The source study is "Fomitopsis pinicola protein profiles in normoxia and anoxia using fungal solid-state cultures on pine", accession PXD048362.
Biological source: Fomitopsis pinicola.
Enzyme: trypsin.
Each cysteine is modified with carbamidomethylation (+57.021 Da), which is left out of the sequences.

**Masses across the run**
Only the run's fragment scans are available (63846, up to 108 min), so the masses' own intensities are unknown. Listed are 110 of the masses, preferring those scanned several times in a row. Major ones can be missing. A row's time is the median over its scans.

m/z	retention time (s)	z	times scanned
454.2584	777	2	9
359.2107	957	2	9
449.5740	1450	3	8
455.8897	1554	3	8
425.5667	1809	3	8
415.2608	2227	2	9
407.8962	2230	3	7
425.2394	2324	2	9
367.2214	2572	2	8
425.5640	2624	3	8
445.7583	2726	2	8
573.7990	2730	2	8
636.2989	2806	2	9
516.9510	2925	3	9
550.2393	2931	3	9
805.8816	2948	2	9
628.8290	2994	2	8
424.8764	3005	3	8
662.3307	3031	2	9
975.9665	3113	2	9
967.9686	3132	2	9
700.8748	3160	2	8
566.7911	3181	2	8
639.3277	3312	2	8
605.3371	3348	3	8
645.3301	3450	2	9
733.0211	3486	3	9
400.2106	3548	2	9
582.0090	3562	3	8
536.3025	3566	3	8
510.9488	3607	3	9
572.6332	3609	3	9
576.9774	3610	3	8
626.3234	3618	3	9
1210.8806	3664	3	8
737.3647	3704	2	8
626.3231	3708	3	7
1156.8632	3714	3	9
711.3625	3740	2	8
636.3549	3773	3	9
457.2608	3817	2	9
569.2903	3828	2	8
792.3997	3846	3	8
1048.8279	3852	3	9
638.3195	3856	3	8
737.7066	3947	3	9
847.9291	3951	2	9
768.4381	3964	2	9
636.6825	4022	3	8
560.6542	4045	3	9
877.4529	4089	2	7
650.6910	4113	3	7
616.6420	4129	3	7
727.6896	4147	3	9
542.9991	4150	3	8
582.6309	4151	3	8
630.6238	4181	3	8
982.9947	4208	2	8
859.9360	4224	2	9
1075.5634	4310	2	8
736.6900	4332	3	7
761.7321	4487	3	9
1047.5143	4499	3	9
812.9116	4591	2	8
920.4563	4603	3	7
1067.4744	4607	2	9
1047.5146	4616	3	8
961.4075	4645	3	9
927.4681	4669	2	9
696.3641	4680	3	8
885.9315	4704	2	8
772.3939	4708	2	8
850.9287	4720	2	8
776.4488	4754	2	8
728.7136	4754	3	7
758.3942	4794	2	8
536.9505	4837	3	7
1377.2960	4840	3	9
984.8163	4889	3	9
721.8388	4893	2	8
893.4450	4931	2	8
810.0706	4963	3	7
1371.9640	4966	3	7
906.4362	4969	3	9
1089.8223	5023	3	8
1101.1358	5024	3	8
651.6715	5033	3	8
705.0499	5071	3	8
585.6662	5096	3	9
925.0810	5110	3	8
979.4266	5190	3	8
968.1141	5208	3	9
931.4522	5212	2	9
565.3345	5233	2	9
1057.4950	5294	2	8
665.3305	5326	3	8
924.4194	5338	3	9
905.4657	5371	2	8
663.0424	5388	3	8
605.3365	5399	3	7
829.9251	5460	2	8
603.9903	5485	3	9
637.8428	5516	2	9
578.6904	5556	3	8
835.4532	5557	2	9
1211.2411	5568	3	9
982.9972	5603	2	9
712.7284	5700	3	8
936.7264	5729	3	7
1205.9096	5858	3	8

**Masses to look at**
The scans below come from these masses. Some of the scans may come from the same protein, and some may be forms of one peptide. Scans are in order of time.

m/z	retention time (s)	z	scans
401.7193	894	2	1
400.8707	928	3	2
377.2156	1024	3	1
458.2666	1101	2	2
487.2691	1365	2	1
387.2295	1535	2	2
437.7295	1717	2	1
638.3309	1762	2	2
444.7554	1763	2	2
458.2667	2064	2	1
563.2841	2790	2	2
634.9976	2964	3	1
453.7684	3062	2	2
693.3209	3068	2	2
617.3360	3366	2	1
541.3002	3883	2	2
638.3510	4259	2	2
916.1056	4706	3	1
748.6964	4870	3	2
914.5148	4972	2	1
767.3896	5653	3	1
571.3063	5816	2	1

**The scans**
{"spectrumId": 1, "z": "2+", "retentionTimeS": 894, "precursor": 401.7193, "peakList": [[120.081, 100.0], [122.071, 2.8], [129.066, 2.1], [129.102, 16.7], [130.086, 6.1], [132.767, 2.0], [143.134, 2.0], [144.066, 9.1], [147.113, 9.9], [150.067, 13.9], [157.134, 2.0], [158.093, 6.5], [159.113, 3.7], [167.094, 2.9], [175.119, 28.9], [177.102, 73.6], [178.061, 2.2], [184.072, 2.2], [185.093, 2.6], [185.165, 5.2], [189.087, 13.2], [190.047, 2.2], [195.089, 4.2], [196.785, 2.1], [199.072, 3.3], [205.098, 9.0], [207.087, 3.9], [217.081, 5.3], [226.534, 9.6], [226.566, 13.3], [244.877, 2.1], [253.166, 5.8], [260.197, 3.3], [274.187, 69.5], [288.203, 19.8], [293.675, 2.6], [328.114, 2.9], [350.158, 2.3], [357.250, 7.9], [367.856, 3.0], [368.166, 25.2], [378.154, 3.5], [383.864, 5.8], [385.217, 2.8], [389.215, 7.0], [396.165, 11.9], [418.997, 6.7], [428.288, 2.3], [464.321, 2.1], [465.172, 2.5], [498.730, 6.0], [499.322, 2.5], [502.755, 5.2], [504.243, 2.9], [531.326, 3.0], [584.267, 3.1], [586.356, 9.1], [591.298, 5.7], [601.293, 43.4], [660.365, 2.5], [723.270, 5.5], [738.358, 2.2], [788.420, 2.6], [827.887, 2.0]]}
Peak identities: 147.113 y1 +K | 260.197 y2 +I | 357.250 y3 +P | 428.288 y4 +A | 499.322 y5 +A | 586.356 y6 +S | 217.081 b2 +DT | 129.102 y1-H2O | 130.086 y1-NH3 | 199.072 b2-H2O | 189.087 a2
What it could be:
  DTSAAPIK (0.90)
Source protein: Uncharacterized protein (FOMPIDRAFT_1021392, S8ERL5, Fomitopsis schrenkii)
Probably mixed in: GFGGSGHPDDVR (3+, m/z 400.85): 175.119 y1 | 205.098 b2 | 274.187 y2 | 389.215 y3 | 504.243 y4 | 601.293 y5 | 738.358 y6

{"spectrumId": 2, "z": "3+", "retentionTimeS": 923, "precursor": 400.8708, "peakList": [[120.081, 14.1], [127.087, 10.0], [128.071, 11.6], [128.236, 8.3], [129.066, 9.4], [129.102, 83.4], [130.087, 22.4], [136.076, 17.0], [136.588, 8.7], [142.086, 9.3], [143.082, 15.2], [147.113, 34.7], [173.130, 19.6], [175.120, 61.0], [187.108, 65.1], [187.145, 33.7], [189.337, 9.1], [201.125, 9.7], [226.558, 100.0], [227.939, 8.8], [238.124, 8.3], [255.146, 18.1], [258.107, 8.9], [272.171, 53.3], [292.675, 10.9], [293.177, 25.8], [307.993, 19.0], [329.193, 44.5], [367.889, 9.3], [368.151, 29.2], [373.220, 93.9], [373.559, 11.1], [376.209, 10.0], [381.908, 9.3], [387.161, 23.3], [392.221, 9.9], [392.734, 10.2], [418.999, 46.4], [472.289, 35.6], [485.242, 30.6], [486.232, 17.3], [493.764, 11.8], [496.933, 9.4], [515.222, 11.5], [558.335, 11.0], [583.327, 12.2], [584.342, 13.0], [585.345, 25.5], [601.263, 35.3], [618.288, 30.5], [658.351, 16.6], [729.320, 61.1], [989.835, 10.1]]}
Peak identities: 175.120 y1 +R | 272.171 y2 +P | 136.588 y2++ | 373.220 y3 +T | 472.289 y4 +V | 493.764 y8++ | 486.232 b4 | 601.263 b5 +D | 729.320 b6 +Q | 255.146 y2-NH3 | 583.327 y5-NH3 | 485.242 y8-NH3++ | 187.108 a2 | 387.161 RDD internal | 515.222 RDDQ internal
What it could be:
  DVRDDQVTPR (0.99)
Source protein: ER membrane protein complex subunit 1 (FOMPIDRAFT_1163474, S8E5L5, Fomitopsis schrenkii)

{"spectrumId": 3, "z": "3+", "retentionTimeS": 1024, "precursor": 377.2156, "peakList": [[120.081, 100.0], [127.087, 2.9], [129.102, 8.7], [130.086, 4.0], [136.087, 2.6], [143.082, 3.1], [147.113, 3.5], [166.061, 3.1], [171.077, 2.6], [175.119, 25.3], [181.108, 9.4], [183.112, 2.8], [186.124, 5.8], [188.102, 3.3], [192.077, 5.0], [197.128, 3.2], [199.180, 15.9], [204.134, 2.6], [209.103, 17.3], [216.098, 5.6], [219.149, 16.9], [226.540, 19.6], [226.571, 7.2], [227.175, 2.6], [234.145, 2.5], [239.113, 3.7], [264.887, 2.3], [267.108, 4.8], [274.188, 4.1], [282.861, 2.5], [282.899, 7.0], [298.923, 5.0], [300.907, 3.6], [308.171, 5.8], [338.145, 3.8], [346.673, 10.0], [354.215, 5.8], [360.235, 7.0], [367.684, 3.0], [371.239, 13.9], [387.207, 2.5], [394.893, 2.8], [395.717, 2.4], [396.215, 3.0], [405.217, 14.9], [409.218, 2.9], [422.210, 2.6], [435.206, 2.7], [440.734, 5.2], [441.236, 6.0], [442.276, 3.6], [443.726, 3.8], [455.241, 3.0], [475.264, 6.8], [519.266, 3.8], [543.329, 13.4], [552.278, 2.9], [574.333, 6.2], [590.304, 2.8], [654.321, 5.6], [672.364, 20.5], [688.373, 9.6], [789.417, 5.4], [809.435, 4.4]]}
Peak identities: 175.119 y1 +R | 360.235 y3 +GK | 475.264 y4 +D | 574.333 y5 +V | 688.373 y6 +N | 789.417 y7 +T | 227.175 b2 +LL | 443.726 y8-NH3++ | 199.180 a2
What it could be:
  LLNTNVDGKR (0.99)
Source protein: Ribosomal protein S13 (FOMPIDRAFT_1024012, S8FNI3, Fomitopsis schrenkii)
Probably mixed in: FVAHETAPVR (3+, m/z 376.21): 274.188 y2 | 371.239 y3 | 442.276 y4 | 455.241 b4 | 672.364 y6

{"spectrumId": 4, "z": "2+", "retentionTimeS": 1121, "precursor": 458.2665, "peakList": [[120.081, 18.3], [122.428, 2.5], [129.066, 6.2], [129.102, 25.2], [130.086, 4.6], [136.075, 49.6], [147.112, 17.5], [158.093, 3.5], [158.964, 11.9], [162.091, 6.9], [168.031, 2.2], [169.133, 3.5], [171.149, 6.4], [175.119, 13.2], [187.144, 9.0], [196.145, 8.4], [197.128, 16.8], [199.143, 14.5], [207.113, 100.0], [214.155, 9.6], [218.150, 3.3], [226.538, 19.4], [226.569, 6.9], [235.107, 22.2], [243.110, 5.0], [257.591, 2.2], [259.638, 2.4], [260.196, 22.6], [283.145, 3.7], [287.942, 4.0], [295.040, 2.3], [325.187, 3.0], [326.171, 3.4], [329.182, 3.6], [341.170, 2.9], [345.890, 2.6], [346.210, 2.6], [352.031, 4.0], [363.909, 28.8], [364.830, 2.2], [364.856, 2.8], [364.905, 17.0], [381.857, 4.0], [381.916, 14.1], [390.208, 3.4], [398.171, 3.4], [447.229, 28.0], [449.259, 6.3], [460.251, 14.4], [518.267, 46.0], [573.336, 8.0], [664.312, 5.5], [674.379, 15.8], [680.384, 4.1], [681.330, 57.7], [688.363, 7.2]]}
Peak identities: 147.112 y1 +K | 218.150 y2 +A | 346.210 y3 +Q | 460.251 y4 +N | 573.336 y5 +I | 674.379 y6 +T | 129.102 y1-H2O | 130.086 y1-NH3 | 329.182 y3-NH3 | 325.187 b3-H2O | 326.171 b3-NH3 | 680.384 b6-H2O | 214.155 a2 | 449.259 precursor-H2O++
What it could be:
  QITINQAK (0.85)
Source protein: Tryptophan--tRNA ligase, cytoplasmic (FOMPIDRAFT_1148727, S8E1C6, Fomitopsis schrenkii)
Probably mixed in: SFYAGSQR (2+, m/z 458.22): 175.119 y1 | 235.107 b2 | 390.208 y3 | 398.171 b3 | 447.229 y4 | 518.267 y5 | 681.330 y6

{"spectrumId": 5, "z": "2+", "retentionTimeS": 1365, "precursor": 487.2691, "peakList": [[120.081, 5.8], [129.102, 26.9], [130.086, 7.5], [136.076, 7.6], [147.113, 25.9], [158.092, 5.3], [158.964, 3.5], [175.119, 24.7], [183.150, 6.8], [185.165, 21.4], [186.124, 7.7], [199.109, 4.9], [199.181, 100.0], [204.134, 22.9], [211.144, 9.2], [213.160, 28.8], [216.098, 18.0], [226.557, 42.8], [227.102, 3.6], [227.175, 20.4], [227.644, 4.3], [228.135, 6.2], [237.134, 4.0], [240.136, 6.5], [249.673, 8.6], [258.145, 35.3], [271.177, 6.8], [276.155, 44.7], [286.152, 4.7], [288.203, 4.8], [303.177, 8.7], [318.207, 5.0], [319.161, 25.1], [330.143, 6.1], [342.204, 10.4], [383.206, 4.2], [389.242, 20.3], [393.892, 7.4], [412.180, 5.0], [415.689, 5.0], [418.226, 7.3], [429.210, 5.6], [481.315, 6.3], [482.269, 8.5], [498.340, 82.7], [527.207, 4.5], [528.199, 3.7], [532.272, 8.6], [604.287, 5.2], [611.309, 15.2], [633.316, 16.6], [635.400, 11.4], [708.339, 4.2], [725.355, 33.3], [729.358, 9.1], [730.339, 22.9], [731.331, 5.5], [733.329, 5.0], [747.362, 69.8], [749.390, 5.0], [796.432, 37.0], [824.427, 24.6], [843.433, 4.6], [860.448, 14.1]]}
Against scan 3, the neutral mass is about 156.10 Da lighter. The peaks in common include scan 3's b2. Moved by the same mass: scan 3's y3 to 204.134 (y2 here), y4 to 319.161 (y3 here), y5 to 418.226 (y4 here), y6 to 532.272 (y5 here), y7 to 633.316 (y6 here).
Peak identities: 147.113 y1 +K | 204.134 y2 +G | 319.161 y3 +D | 418.226 y4 +V | 532.272 y5 +N | 633.316 y6 +T | 747.362 y7 +N | 860.448 y8 +L | 227.175 b2 +LL | 129.102 y1-H2O | 130.086 y1-NH3 | 186.124 y2-H2O | 729.358 y7-H2O | 730.339 y7-NH3 | 199.181 a2 | 330.143 NTN internal | 429.210 NTNV internal
What it could be:
  LLNTNVDGK (0.99)
Source protein: Ribosomal protein S13 (FOMPIDRAFT_1024012, S8FNI3, Fomitopsis schrenkii)
Probably mixed in: REPVENVHPIIR (3+, m/z 486.94): 175.119 y1 | 286.152 b2 | 288.203 y2 | 383.206 b3 | 482.269 b4 | 498.340 y4 | 635.400 y5 | 725.355 b6 | 824.427 b7

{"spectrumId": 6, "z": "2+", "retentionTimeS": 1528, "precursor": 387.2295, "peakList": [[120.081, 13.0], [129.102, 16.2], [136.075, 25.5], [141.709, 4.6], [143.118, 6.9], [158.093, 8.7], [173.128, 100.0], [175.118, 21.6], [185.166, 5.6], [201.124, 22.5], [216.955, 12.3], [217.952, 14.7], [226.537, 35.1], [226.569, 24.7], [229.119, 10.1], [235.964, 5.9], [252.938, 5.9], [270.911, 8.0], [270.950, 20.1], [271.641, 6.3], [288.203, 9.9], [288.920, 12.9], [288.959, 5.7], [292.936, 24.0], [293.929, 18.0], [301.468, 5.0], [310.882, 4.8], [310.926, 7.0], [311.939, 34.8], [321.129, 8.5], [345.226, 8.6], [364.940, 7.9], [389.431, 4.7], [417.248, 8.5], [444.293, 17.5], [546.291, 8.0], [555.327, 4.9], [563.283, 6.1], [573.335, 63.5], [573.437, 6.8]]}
Peak identities: 175.118 y1 +R | 288.203 y2 +I | 573.335 y5 +ADV | 201.124 b2 +TV | 158.093 y1-NH3 | 555.327 y5-H2O | 173.128 a2
What it could be:
  TVADVIR (0.30)
  ISEVGLR (0.15)
  TVEVLGR (0.10)
The fragments do not clearly separate these candidates.

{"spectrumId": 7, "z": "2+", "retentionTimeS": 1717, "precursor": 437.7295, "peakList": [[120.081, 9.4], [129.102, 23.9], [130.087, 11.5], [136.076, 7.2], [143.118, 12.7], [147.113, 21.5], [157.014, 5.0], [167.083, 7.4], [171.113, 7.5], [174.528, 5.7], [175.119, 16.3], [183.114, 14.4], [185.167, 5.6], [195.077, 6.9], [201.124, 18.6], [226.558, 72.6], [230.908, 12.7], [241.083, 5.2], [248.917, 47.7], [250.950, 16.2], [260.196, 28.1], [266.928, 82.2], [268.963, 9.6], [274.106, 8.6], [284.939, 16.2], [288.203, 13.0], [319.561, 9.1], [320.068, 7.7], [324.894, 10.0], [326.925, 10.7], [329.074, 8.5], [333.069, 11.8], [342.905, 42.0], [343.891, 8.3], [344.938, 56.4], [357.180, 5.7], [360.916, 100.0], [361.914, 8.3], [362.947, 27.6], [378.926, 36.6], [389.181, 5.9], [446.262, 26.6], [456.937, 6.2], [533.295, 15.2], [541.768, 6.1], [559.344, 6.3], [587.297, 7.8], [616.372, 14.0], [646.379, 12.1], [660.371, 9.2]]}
Peak identities: 147.113 y1 +K | 260.196 y2 +I | 446.262 y4 +AD | 559.344 y5 +L | 616.372 y6 +G | 129.102 y1-H2O | 130.087 y1-NH3 | 241.083 b2-H2O
What it could be:
  EEGLADIK (0.90)
Source protein: ER membrane protein complex subunit 1 (FOMPIDRAFT_1163474, S8E5L5, Fomitopsis schrenkii)

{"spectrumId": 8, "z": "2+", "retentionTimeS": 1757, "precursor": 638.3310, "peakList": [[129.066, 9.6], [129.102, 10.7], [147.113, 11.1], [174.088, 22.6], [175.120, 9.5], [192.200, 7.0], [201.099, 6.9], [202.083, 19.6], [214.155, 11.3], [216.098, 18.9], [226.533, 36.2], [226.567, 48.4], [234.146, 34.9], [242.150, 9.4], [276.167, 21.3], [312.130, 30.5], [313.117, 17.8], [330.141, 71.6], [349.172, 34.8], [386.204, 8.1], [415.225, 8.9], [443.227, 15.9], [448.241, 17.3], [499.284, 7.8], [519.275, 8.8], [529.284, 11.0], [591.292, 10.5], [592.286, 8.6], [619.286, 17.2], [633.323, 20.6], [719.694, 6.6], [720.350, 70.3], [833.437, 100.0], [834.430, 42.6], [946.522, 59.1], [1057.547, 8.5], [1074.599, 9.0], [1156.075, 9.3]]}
Peak identities: 147.113 y1 +K | 234.146 y2 +S | 349.172 y3 +D | 448.241 y4 +V | 519.275 y5 +A | 633.323 y6 +N | 720.350 y7 +S | 833.437 y8 +L | 946.522 y9 +I | 202.083 b2 +NS | 330.141 b3 +Q | 443.227 b4 +I | 129.102 y1-H2O | 1057.547 y10-NH3 | 529.284 y10-NH3++ | 312.130 b3-H2O | 313.117 b3-NH3 | 174.088 a2 | 214.155 QI-CO internal | 216.098 SQ internal | 242.150 QI internal | 386.204 LSNA internal
What it could be:
  NSQILSNAVDSK (0.99)
Source protein: Ribosomal protein S13 (FOMPIDRAFT_1024012, S8FNI3, Fomitopsis schrenkii)

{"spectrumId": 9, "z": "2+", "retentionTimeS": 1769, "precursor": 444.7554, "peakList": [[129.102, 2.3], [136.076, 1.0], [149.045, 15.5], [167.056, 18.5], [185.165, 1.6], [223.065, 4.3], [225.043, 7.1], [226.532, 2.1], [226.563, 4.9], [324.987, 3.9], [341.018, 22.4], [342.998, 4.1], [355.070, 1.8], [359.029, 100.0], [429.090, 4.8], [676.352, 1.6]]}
Peak identities: 676.352 y6 | 129.102 y1-H2O | 185.165 a2
What it could be:
  LVEAETVK (0.60)
Source protein: dihydrolipoyllysine-residue succinyltransferase (FOMPIDRAFT_1160576, S8FV18, Fomitopsis schrenkii), if the peptide is right

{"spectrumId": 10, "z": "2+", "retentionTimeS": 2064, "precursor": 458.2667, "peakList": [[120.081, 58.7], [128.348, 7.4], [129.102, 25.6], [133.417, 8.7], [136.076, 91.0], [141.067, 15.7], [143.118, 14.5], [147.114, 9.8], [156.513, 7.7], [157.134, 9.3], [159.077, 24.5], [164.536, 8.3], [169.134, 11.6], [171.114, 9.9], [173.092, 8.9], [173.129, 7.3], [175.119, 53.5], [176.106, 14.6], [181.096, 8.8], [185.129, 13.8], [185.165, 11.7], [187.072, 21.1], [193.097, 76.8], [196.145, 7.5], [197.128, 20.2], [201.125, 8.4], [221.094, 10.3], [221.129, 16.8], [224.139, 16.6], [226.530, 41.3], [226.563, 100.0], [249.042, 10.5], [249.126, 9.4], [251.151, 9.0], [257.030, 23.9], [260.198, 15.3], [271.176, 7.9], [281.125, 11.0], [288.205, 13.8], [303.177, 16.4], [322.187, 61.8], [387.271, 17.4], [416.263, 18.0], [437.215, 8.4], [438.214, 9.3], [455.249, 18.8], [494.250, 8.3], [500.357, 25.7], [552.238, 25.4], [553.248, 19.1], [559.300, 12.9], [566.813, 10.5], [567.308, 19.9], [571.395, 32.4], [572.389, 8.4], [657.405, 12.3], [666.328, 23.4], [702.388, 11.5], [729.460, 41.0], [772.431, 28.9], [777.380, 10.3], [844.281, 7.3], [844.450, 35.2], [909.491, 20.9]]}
Peak identities: 175.119 y1 +R | 288.205 y2 +I | 387.271 y3 +V | 500.357 y4 +L | 571.395 y5 +A | 729.460 y7 +GT | 187.072 b2 +AD | 271.176 y2-NH3 | 159.077 a2
What it could be:
  ADGTALVIR (0.99)
Source protein: ER membrane protein complex subunit 1 (FOMPIDRAFT_1163474, S8E5L5, Fomitopsis schrenkii)
Probably mixed in: GYQLHDQILQR (3+, m/z 457.58): 221.094 b2 | 303.177 y2 | 416.263 y3 | 657.405 y5 | 772.431 y6 | 909.491 y7

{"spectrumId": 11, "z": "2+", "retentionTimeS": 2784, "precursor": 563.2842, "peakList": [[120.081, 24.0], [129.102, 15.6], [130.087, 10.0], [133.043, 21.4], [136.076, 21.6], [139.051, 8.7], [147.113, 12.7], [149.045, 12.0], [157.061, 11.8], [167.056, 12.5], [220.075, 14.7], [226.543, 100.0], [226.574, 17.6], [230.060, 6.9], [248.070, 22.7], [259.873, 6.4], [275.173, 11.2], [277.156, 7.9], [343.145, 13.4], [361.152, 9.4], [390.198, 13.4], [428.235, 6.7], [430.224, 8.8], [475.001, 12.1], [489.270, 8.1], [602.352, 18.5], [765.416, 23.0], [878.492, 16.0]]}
Peak identities: 147.113 y1 +K | 275.173 y3 +GA | 390.198 y4 +D | 489.270 y5 +V | 602.352 y6 +L | 765.416 y7 +Y | 878.492 y8 +L | 248.070 b2 +CS | 361.152 b3 +L | 129.102 y1-H2O | 130.087 y1-NH3 | 230.060 b2-H2O | 343.145 b3-H2O | 133.043 a1 | 220.075 a2 | 277.156 LY internal | 136.076 immonium Y
What it could be:
  CSLYLVDGAK (0.99)
Source protein: ER membrane protein complex subunit 1 (FOMPIDRAFT_1163474, S8E5L5, Fomitopsis schrenkii)

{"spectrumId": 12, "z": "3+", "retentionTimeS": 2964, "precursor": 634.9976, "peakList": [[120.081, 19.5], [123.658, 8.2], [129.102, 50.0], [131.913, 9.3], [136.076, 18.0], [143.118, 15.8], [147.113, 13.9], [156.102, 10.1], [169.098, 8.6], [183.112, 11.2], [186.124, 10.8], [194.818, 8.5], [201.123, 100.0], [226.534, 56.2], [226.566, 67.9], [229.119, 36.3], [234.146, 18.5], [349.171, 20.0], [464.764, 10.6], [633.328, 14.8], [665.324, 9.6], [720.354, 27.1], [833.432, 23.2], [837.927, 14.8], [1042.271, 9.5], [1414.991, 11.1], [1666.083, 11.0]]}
Against scan 8, this peptide measures about 627.32 Da heavier. The peaks in common include scan 8's y1, y2, y3, y6, y7 and y8.
Peak identities: 147.113 y1 +K | 234.146 y2 +S | 349.171 y3 +D | 633.328 y6 +NAV | 720.354 y7 +S | 833.432 y8 +L | 837.927 y16++ | 229.119 b2 +DI | 129.102 y1-H2O | 464.764 y9-H2O++ | 201.123 a2 | 186.124 GK internal
What it could be:
  DIVDGKNSQILSNAVDSK (0.90)
Source protein: Ribosomal protein S13 (FOMPIDRAFT_1024012, S8FNI3, Fomitopsis schrenkii)

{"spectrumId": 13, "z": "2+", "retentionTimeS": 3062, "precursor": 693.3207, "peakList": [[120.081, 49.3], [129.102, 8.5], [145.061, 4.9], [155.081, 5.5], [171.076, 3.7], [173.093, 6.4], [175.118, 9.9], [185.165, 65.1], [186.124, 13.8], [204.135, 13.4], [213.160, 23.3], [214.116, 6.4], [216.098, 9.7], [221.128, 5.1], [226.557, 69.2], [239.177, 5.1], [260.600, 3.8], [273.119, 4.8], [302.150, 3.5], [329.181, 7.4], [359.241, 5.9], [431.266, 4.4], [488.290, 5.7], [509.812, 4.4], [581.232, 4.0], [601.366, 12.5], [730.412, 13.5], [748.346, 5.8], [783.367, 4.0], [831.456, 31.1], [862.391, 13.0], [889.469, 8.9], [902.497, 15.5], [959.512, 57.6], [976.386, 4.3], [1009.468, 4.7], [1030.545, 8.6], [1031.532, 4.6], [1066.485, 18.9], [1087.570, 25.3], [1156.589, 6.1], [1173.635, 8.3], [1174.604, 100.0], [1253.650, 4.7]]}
Peak identities: 204.135 y2 +GK | 431.266 y4 +NI | 748.346 y7 +DSD | 862.391 y8 +N | 1009.468 y9 +F | 1066.485 y10 +G | 173.093 b2 +AT | 129.102 y1-H2O | 186.124 y2-H2O | 155.081 b2-H2O | 302.150 b3-H2O | 120.081 immonium F
What it could be:
  ATFGFNDSDNIGK (0.99)
Source protein: Tryptophan--tRNA ligase, cytoplasmic (FOMPIDRAFT_1148727, S8E1C6, Fomitopsis schrenkii)

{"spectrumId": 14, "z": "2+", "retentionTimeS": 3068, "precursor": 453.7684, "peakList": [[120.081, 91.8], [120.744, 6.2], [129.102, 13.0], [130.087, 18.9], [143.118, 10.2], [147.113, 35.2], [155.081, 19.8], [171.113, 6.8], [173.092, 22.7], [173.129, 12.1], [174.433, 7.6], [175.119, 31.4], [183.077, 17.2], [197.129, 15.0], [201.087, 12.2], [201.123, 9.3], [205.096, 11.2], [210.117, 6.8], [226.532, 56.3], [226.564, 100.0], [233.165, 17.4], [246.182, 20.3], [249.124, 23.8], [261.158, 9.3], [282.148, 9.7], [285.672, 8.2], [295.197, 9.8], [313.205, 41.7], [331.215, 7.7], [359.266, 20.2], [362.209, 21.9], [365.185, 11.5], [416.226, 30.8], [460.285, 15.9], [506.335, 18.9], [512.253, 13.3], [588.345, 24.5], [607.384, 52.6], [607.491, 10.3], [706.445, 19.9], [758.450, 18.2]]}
Peak identities: 147.113 y1 +K | 246.182 y2 +V | 359.266 y3 +L | 506.335 y4 +F | 607.384 y5 +T | 706.445 y6 +V | 201.087 b2 +EA | 129.102 y1-H2O | 130.087 y1-NH3 | 183.077 b2-H2O | 282.148 b3-H2O | 173.092 a2 | 362.209 TFL internal | 120.081 immonium F
What it could be:
  EAVTFLVK (0.99)
Source protein: dihydrolipoyllysine-residue succinyltransferase (FOMPIDRAFT_1160576, S8FV18, Fomitopsis schrenkii)

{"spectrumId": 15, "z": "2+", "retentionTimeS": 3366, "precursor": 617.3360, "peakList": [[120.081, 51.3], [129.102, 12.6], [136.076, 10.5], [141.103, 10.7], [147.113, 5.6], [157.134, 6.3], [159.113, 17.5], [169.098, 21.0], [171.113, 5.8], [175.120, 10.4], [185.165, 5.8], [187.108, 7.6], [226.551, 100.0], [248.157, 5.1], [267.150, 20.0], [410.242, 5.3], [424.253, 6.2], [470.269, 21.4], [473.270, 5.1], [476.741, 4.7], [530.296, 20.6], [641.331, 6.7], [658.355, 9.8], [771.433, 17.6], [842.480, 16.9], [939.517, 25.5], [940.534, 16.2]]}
Peak identities: 147.113 y1 +K | 248.157 y2 +T | 473.270 y4 +PQ | 530.296 y5 +G | 658.355 y6 +Q | 771.433 y7 +L | 842.480 y8 +A | 939.517 y9 +P | 470.269 y9++ | 129.102 y1-H2O | 641.331 y6-NH3 | 267.150 a2 | 141.103 PA-CO internal | 169.098 PA internal | 410.242 PALQ internal | 120.081 immonium F
What it could be:
  FFPALQGPQTK (0.99)
Source protein: Tryptophan--tRNA ligase, cytoplasmic (FOMPIDRAFT_1148727, S8E1C6, Fomitopsis schrenkii)

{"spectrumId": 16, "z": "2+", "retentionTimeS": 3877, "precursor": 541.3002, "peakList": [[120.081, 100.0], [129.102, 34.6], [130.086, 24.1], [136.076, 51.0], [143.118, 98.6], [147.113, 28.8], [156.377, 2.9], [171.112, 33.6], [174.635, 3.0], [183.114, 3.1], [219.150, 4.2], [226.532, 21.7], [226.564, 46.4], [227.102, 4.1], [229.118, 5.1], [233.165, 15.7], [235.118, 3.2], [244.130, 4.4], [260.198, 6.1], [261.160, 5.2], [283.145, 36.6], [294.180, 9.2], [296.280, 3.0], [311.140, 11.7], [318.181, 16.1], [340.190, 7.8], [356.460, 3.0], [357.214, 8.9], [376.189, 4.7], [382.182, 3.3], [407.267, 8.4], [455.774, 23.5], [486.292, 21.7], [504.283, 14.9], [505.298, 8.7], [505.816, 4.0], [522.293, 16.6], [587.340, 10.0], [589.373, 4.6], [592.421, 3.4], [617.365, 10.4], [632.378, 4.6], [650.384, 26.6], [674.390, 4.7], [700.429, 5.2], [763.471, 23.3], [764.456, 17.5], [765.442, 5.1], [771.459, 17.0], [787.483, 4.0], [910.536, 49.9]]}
Peak identities: 147.113 y1 +K | 260.198 y2 +L | 486.292 y4 +PE | 587.340 y5 +T | 700.429 y6 +L | 771.459 y7 +A | 311.140 b2 +YF | 382.182 b3 +A | 129.102 y1-H2O | 130.086 y1-NH3 | 283.145 a2 | 340.190 PEL internal | 120.081 immonium F | 136.076 immonium Y
What it could be:
  YFALTPELK (0.99)
Source protein: ER membrane protein complex subunit 1 (FOMPIDRAFT_1163474, S8E5L5, Fomitopsis schrenkii)

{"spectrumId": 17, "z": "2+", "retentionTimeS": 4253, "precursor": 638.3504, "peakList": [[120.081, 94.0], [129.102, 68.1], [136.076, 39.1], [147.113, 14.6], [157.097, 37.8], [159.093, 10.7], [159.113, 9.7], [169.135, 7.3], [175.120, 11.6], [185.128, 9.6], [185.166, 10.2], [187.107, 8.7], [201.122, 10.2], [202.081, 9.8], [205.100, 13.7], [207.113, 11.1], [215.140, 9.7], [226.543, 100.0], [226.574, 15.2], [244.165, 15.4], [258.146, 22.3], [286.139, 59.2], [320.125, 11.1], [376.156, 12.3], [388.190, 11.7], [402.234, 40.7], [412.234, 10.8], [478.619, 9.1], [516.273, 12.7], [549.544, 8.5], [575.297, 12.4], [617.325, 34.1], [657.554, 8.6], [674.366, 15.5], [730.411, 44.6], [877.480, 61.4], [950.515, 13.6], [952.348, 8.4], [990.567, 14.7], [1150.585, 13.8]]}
Peak identities: 147.113 y1 +K | 402.234 y4 +PSA | 516.273 y5 +N | 617.325 y6 +T | 730.411 y7 +L | 877.480 y8 +F | 990.567 y9 +L | 286.139 b3 +GDL | 129.102 y1-H2O | 201.122 y2-NH3 | 258.146 a3 | 215.140 LT internal | 120.081 immonium F
What it could be:
  GDLLFLTNPSAK (0.99)
Source protein: Signal peptidase complex catalytic subunit SEC11 (FOMPIDRAFT_1167486, S8DZ08, Fomitopsis schrenkii)
Probably mixed in: GVTMDGGFAEYIVYHQK (3+, m/z 638.97): 157.097 b2 | 412.234 y3 | 575.297 y4 | 674.366 y5 | 950.515 y7 | 1150.585 y9

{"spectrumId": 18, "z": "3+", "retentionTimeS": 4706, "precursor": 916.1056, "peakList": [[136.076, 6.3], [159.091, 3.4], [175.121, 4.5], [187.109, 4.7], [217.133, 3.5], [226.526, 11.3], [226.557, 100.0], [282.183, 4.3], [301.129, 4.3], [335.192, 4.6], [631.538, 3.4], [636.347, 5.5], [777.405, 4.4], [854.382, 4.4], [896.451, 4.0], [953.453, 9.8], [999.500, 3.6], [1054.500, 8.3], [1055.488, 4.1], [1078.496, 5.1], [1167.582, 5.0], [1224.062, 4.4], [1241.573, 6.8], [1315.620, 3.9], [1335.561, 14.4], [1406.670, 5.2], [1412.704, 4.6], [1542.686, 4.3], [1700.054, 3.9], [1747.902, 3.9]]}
Peak identities: 335.192 y3 +STK | 777.405 y8 | 1078.496 y11 +DAD | 1241.573 y12 +Y | 1224.062 y21++ | 187.109 b2 +VS | 1315.620 y23-NH3++ | 282.183 b3-H2O | 1055.488 b18-H2O++ | 136.076 immonium Y | 159.091 immonium W
What it could be:
  VSLTENWLVYHYYDADASGVQSTK (0.90)
Source protein: ER membrane protein complex subunit 1 (FOMPIDRAFT_1163474, S8E5L5, Fomitopsis schrenkii)
Probably mixed in: WGRVEENYGEDPFLTGEMGAAYVR (3+, m/z 916.09): 175.121 y1 | 636.347 y6 | 953.453 y9 | 1054.500 y10 | 1167.582 y11 | 1335.561 b11

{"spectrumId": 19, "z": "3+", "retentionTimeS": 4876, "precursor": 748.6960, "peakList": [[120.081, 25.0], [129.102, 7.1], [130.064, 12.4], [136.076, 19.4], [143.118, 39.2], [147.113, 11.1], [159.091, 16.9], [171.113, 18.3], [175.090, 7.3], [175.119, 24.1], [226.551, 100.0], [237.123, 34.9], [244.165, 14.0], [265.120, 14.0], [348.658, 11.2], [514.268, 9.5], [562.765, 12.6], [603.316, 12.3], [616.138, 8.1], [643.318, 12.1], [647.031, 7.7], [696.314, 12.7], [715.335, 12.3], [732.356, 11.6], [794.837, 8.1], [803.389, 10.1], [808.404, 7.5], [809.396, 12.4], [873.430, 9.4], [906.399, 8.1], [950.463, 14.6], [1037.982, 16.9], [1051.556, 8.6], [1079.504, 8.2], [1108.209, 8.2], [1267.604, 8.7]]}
Peak identities: 147.113 y1 +K | 244.165 y2 +P | 603.316 y6 | 732.356 y7 +E | 803.389 y8 +A | 950.463 y9 +F | 1079.504 y10 +E | 171.113 b2 +AV | 129.102 y1-H2O | 715.335 y7-NH3 | 143.118 a2 | 696.314 PEGFHQ internal | 120.081 immonium F | 159.091 immonium W
What it could be:
  AVPEGFHQIWEFAESANSPK (0.90)
Source protein: ER membrane protein complex subunit 1 (FOMPIDRAFT_1163474, S8E5L5, Fomitopsis schrenkii)

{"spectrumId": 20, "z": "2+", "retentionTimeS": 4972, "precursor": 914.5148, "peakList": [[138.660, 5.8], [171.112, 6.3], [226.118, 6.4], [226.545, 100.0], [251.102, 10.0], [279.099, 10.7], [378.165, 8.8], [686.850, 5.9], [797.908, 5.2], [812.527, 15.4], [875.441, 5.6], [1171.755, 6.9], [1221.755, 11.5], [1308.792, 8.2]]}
Peak identities: 812.527 y7 | 1221.755 y11 | 1308.792 y12 +S | 279.099 b2 +DY | 378.165 b3 +V | 251.102 a2
What it could be:
  DYVAASPLAQPQLILTK (0.80)
  DYVAASPLAQPQLLLTK (0.10)
The sequence fits with Ile and with Leu.
Source protein: Signal peptidase complex catalytic subunit SEC11 (FOMPIDRAFT_1167486, S8DZ08, Fomitopsis schrenkii)

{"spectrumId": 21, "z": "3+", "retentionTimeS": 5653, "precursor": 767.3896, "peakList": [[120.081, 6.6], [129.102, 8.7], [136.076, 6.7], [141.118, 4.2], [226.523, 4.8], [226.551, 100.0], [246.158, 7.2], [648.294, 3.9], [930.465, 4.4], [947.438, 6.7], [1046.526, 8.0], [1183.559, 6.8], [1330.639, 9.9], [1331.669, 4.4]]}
Peak identities: 246.158 y2 +AR | 648.294 y6 | 947.438 y9 +DAL | 1046.526 y10 +V | 1183.559 y11 +H | 1330.639 y12 +F | 120.081 immonium F
What it could be:
  ASNGLVDTVLFHVDALTGEDAR (0.90)
Source protein: ER membrane protein complex subunit 1 (FOMPIDRAFT_1163474, S8E5L5, Fomitopsis schrenkii)

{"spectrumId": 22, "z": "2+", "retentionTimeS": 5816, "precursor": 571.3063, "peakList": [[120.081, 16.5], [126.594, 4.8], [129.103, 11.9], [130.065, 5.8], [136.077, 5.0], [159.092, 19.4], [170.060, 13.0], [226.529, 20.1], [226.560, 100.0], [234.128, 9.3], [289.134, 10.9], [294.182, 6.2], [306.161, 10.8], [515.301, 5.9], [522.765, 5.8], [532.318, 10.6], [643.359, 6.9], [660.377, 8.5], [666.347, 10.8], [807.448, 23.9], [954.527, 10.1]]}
Peak identities: no assignments
What it could be: not identified

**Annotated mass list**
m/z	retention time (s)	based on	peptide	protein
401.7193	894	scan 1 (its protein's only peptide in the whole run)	DTSAAPIK	Uncharacterized protein (S8ERL5) (rests on one peptide)
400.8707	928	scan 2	DVRDDQVTPR	ER membrane protein complex subunit 1 (S8E5L5)
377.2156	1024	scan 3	LLNTNVDGKR	Ribosomal protein S13 (S8FNI3)
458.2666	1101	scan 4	QITINQAK	Tryptophan--tRNA ligase, cytoplasmic (S8E1C6)
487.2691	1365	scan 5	LLNTNVDGK	Ribosomal protein S13 (S8FNI3)
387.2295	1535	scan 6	TVADVIR (only a guess)	-
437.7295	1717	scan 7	EEGLADIK	ER membrane protein complex subunit 1 (S8E5L5)
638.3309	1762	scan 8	NSQILSNAVDSK	Ribosomal protein S13 (S8FNI3)
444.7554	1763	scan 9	LVEAETVK (uncertain)	dihydrolipoyllysine-residue succinyltransferase (S8FV18), if the peptide is right
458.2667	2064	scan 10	ADGTALVIR	ER membrane protein complex subunit 1 (S8E5L5)
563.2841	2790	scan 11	CSLYLVDGAK	ER membrane protein complex subunit 1 (S8E5L5)
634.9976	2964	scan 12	DIVDGKNSQILSNAVDSK	Ribosomal protein S13 (S8FNI3)
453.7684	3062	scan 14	EAVTFLVK	dihydrolipoyllysine-residue succinyltransferase (S8FV18)
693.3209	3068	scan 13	ATFGFNDSDNIGK	Tryptophan--tRNA ligase, cytoplasmic (S8E1C6)
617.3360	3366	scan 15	FFPALQGPQTK	Tryptophan--tRNA ligase, cytoplasmic (S8E1C6)
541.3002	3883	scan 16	YFALTPELK	ER membrane protein complex subunit 1 (S8E5L5)
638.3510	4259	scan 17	GDLLFLTNPSAK	Signal peptidase complex catalytic subunit SEC11 (S8DZ08)
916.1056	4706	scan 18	VSLTENWLVYHYYDADASGVQSTK	ER membrane protein complex subunit 1 (S8E5L5)
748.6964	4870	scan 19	AVPEGFHQIWEFAESANSPK	ER membrane protein complex subunit 1 (S8E5L5)
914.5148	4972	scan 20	DYVAASPLAQPQLILTK (I or L uncertain)	Signal peptidase complex catalytic subunit SEC11 (S8DZ08)
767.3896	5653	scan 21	ASNGLVDTVLFHVDALTGEDAR	ER membrane protein complex subunit 1 (S8E5L5)
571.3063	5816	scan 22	unknown	-

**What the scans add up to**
- Scans 2, 7, 10, 11, 16, 18, 19 and 21: 8 peptides of ER membrane protein complex subunit 1 (FOMPIDRAFT_1163474, S8E5L5, Fomitopsis schrenkii). These scans cover residues 243-252, 263-271, 301-329, 427-434, 580-601, 756-765 and 784-807 of its 1005 residues.
- Scans 3, 5, 8 and 12: 4 peptides of Ribosomal protein S13 (FOMPIDRAFT_1024012, S8FNI3, Fomitopsis schrenkii). These scans cover residues 18-27 and 92-109 of its 156 residues.
- Scans 4, 13 and 15: 3 peptides of Tryptophan--tRNA ligase, cytoplasmic (FOMPIDRAFT_1148727, S8E1C6, Fomitopsis schrenkii). These scans cover residues 233-253 and 315-325 of its 456 residues.
- Scans 17 and 20: 2 peptides of Signal peptidase complex catalytic subunit SEC11 (FOMPIDRAFT_1167486, S8DZ08, Fomitopsis schrenkii). These scans cover residues 63-74 and 107-123 of its 187 residues.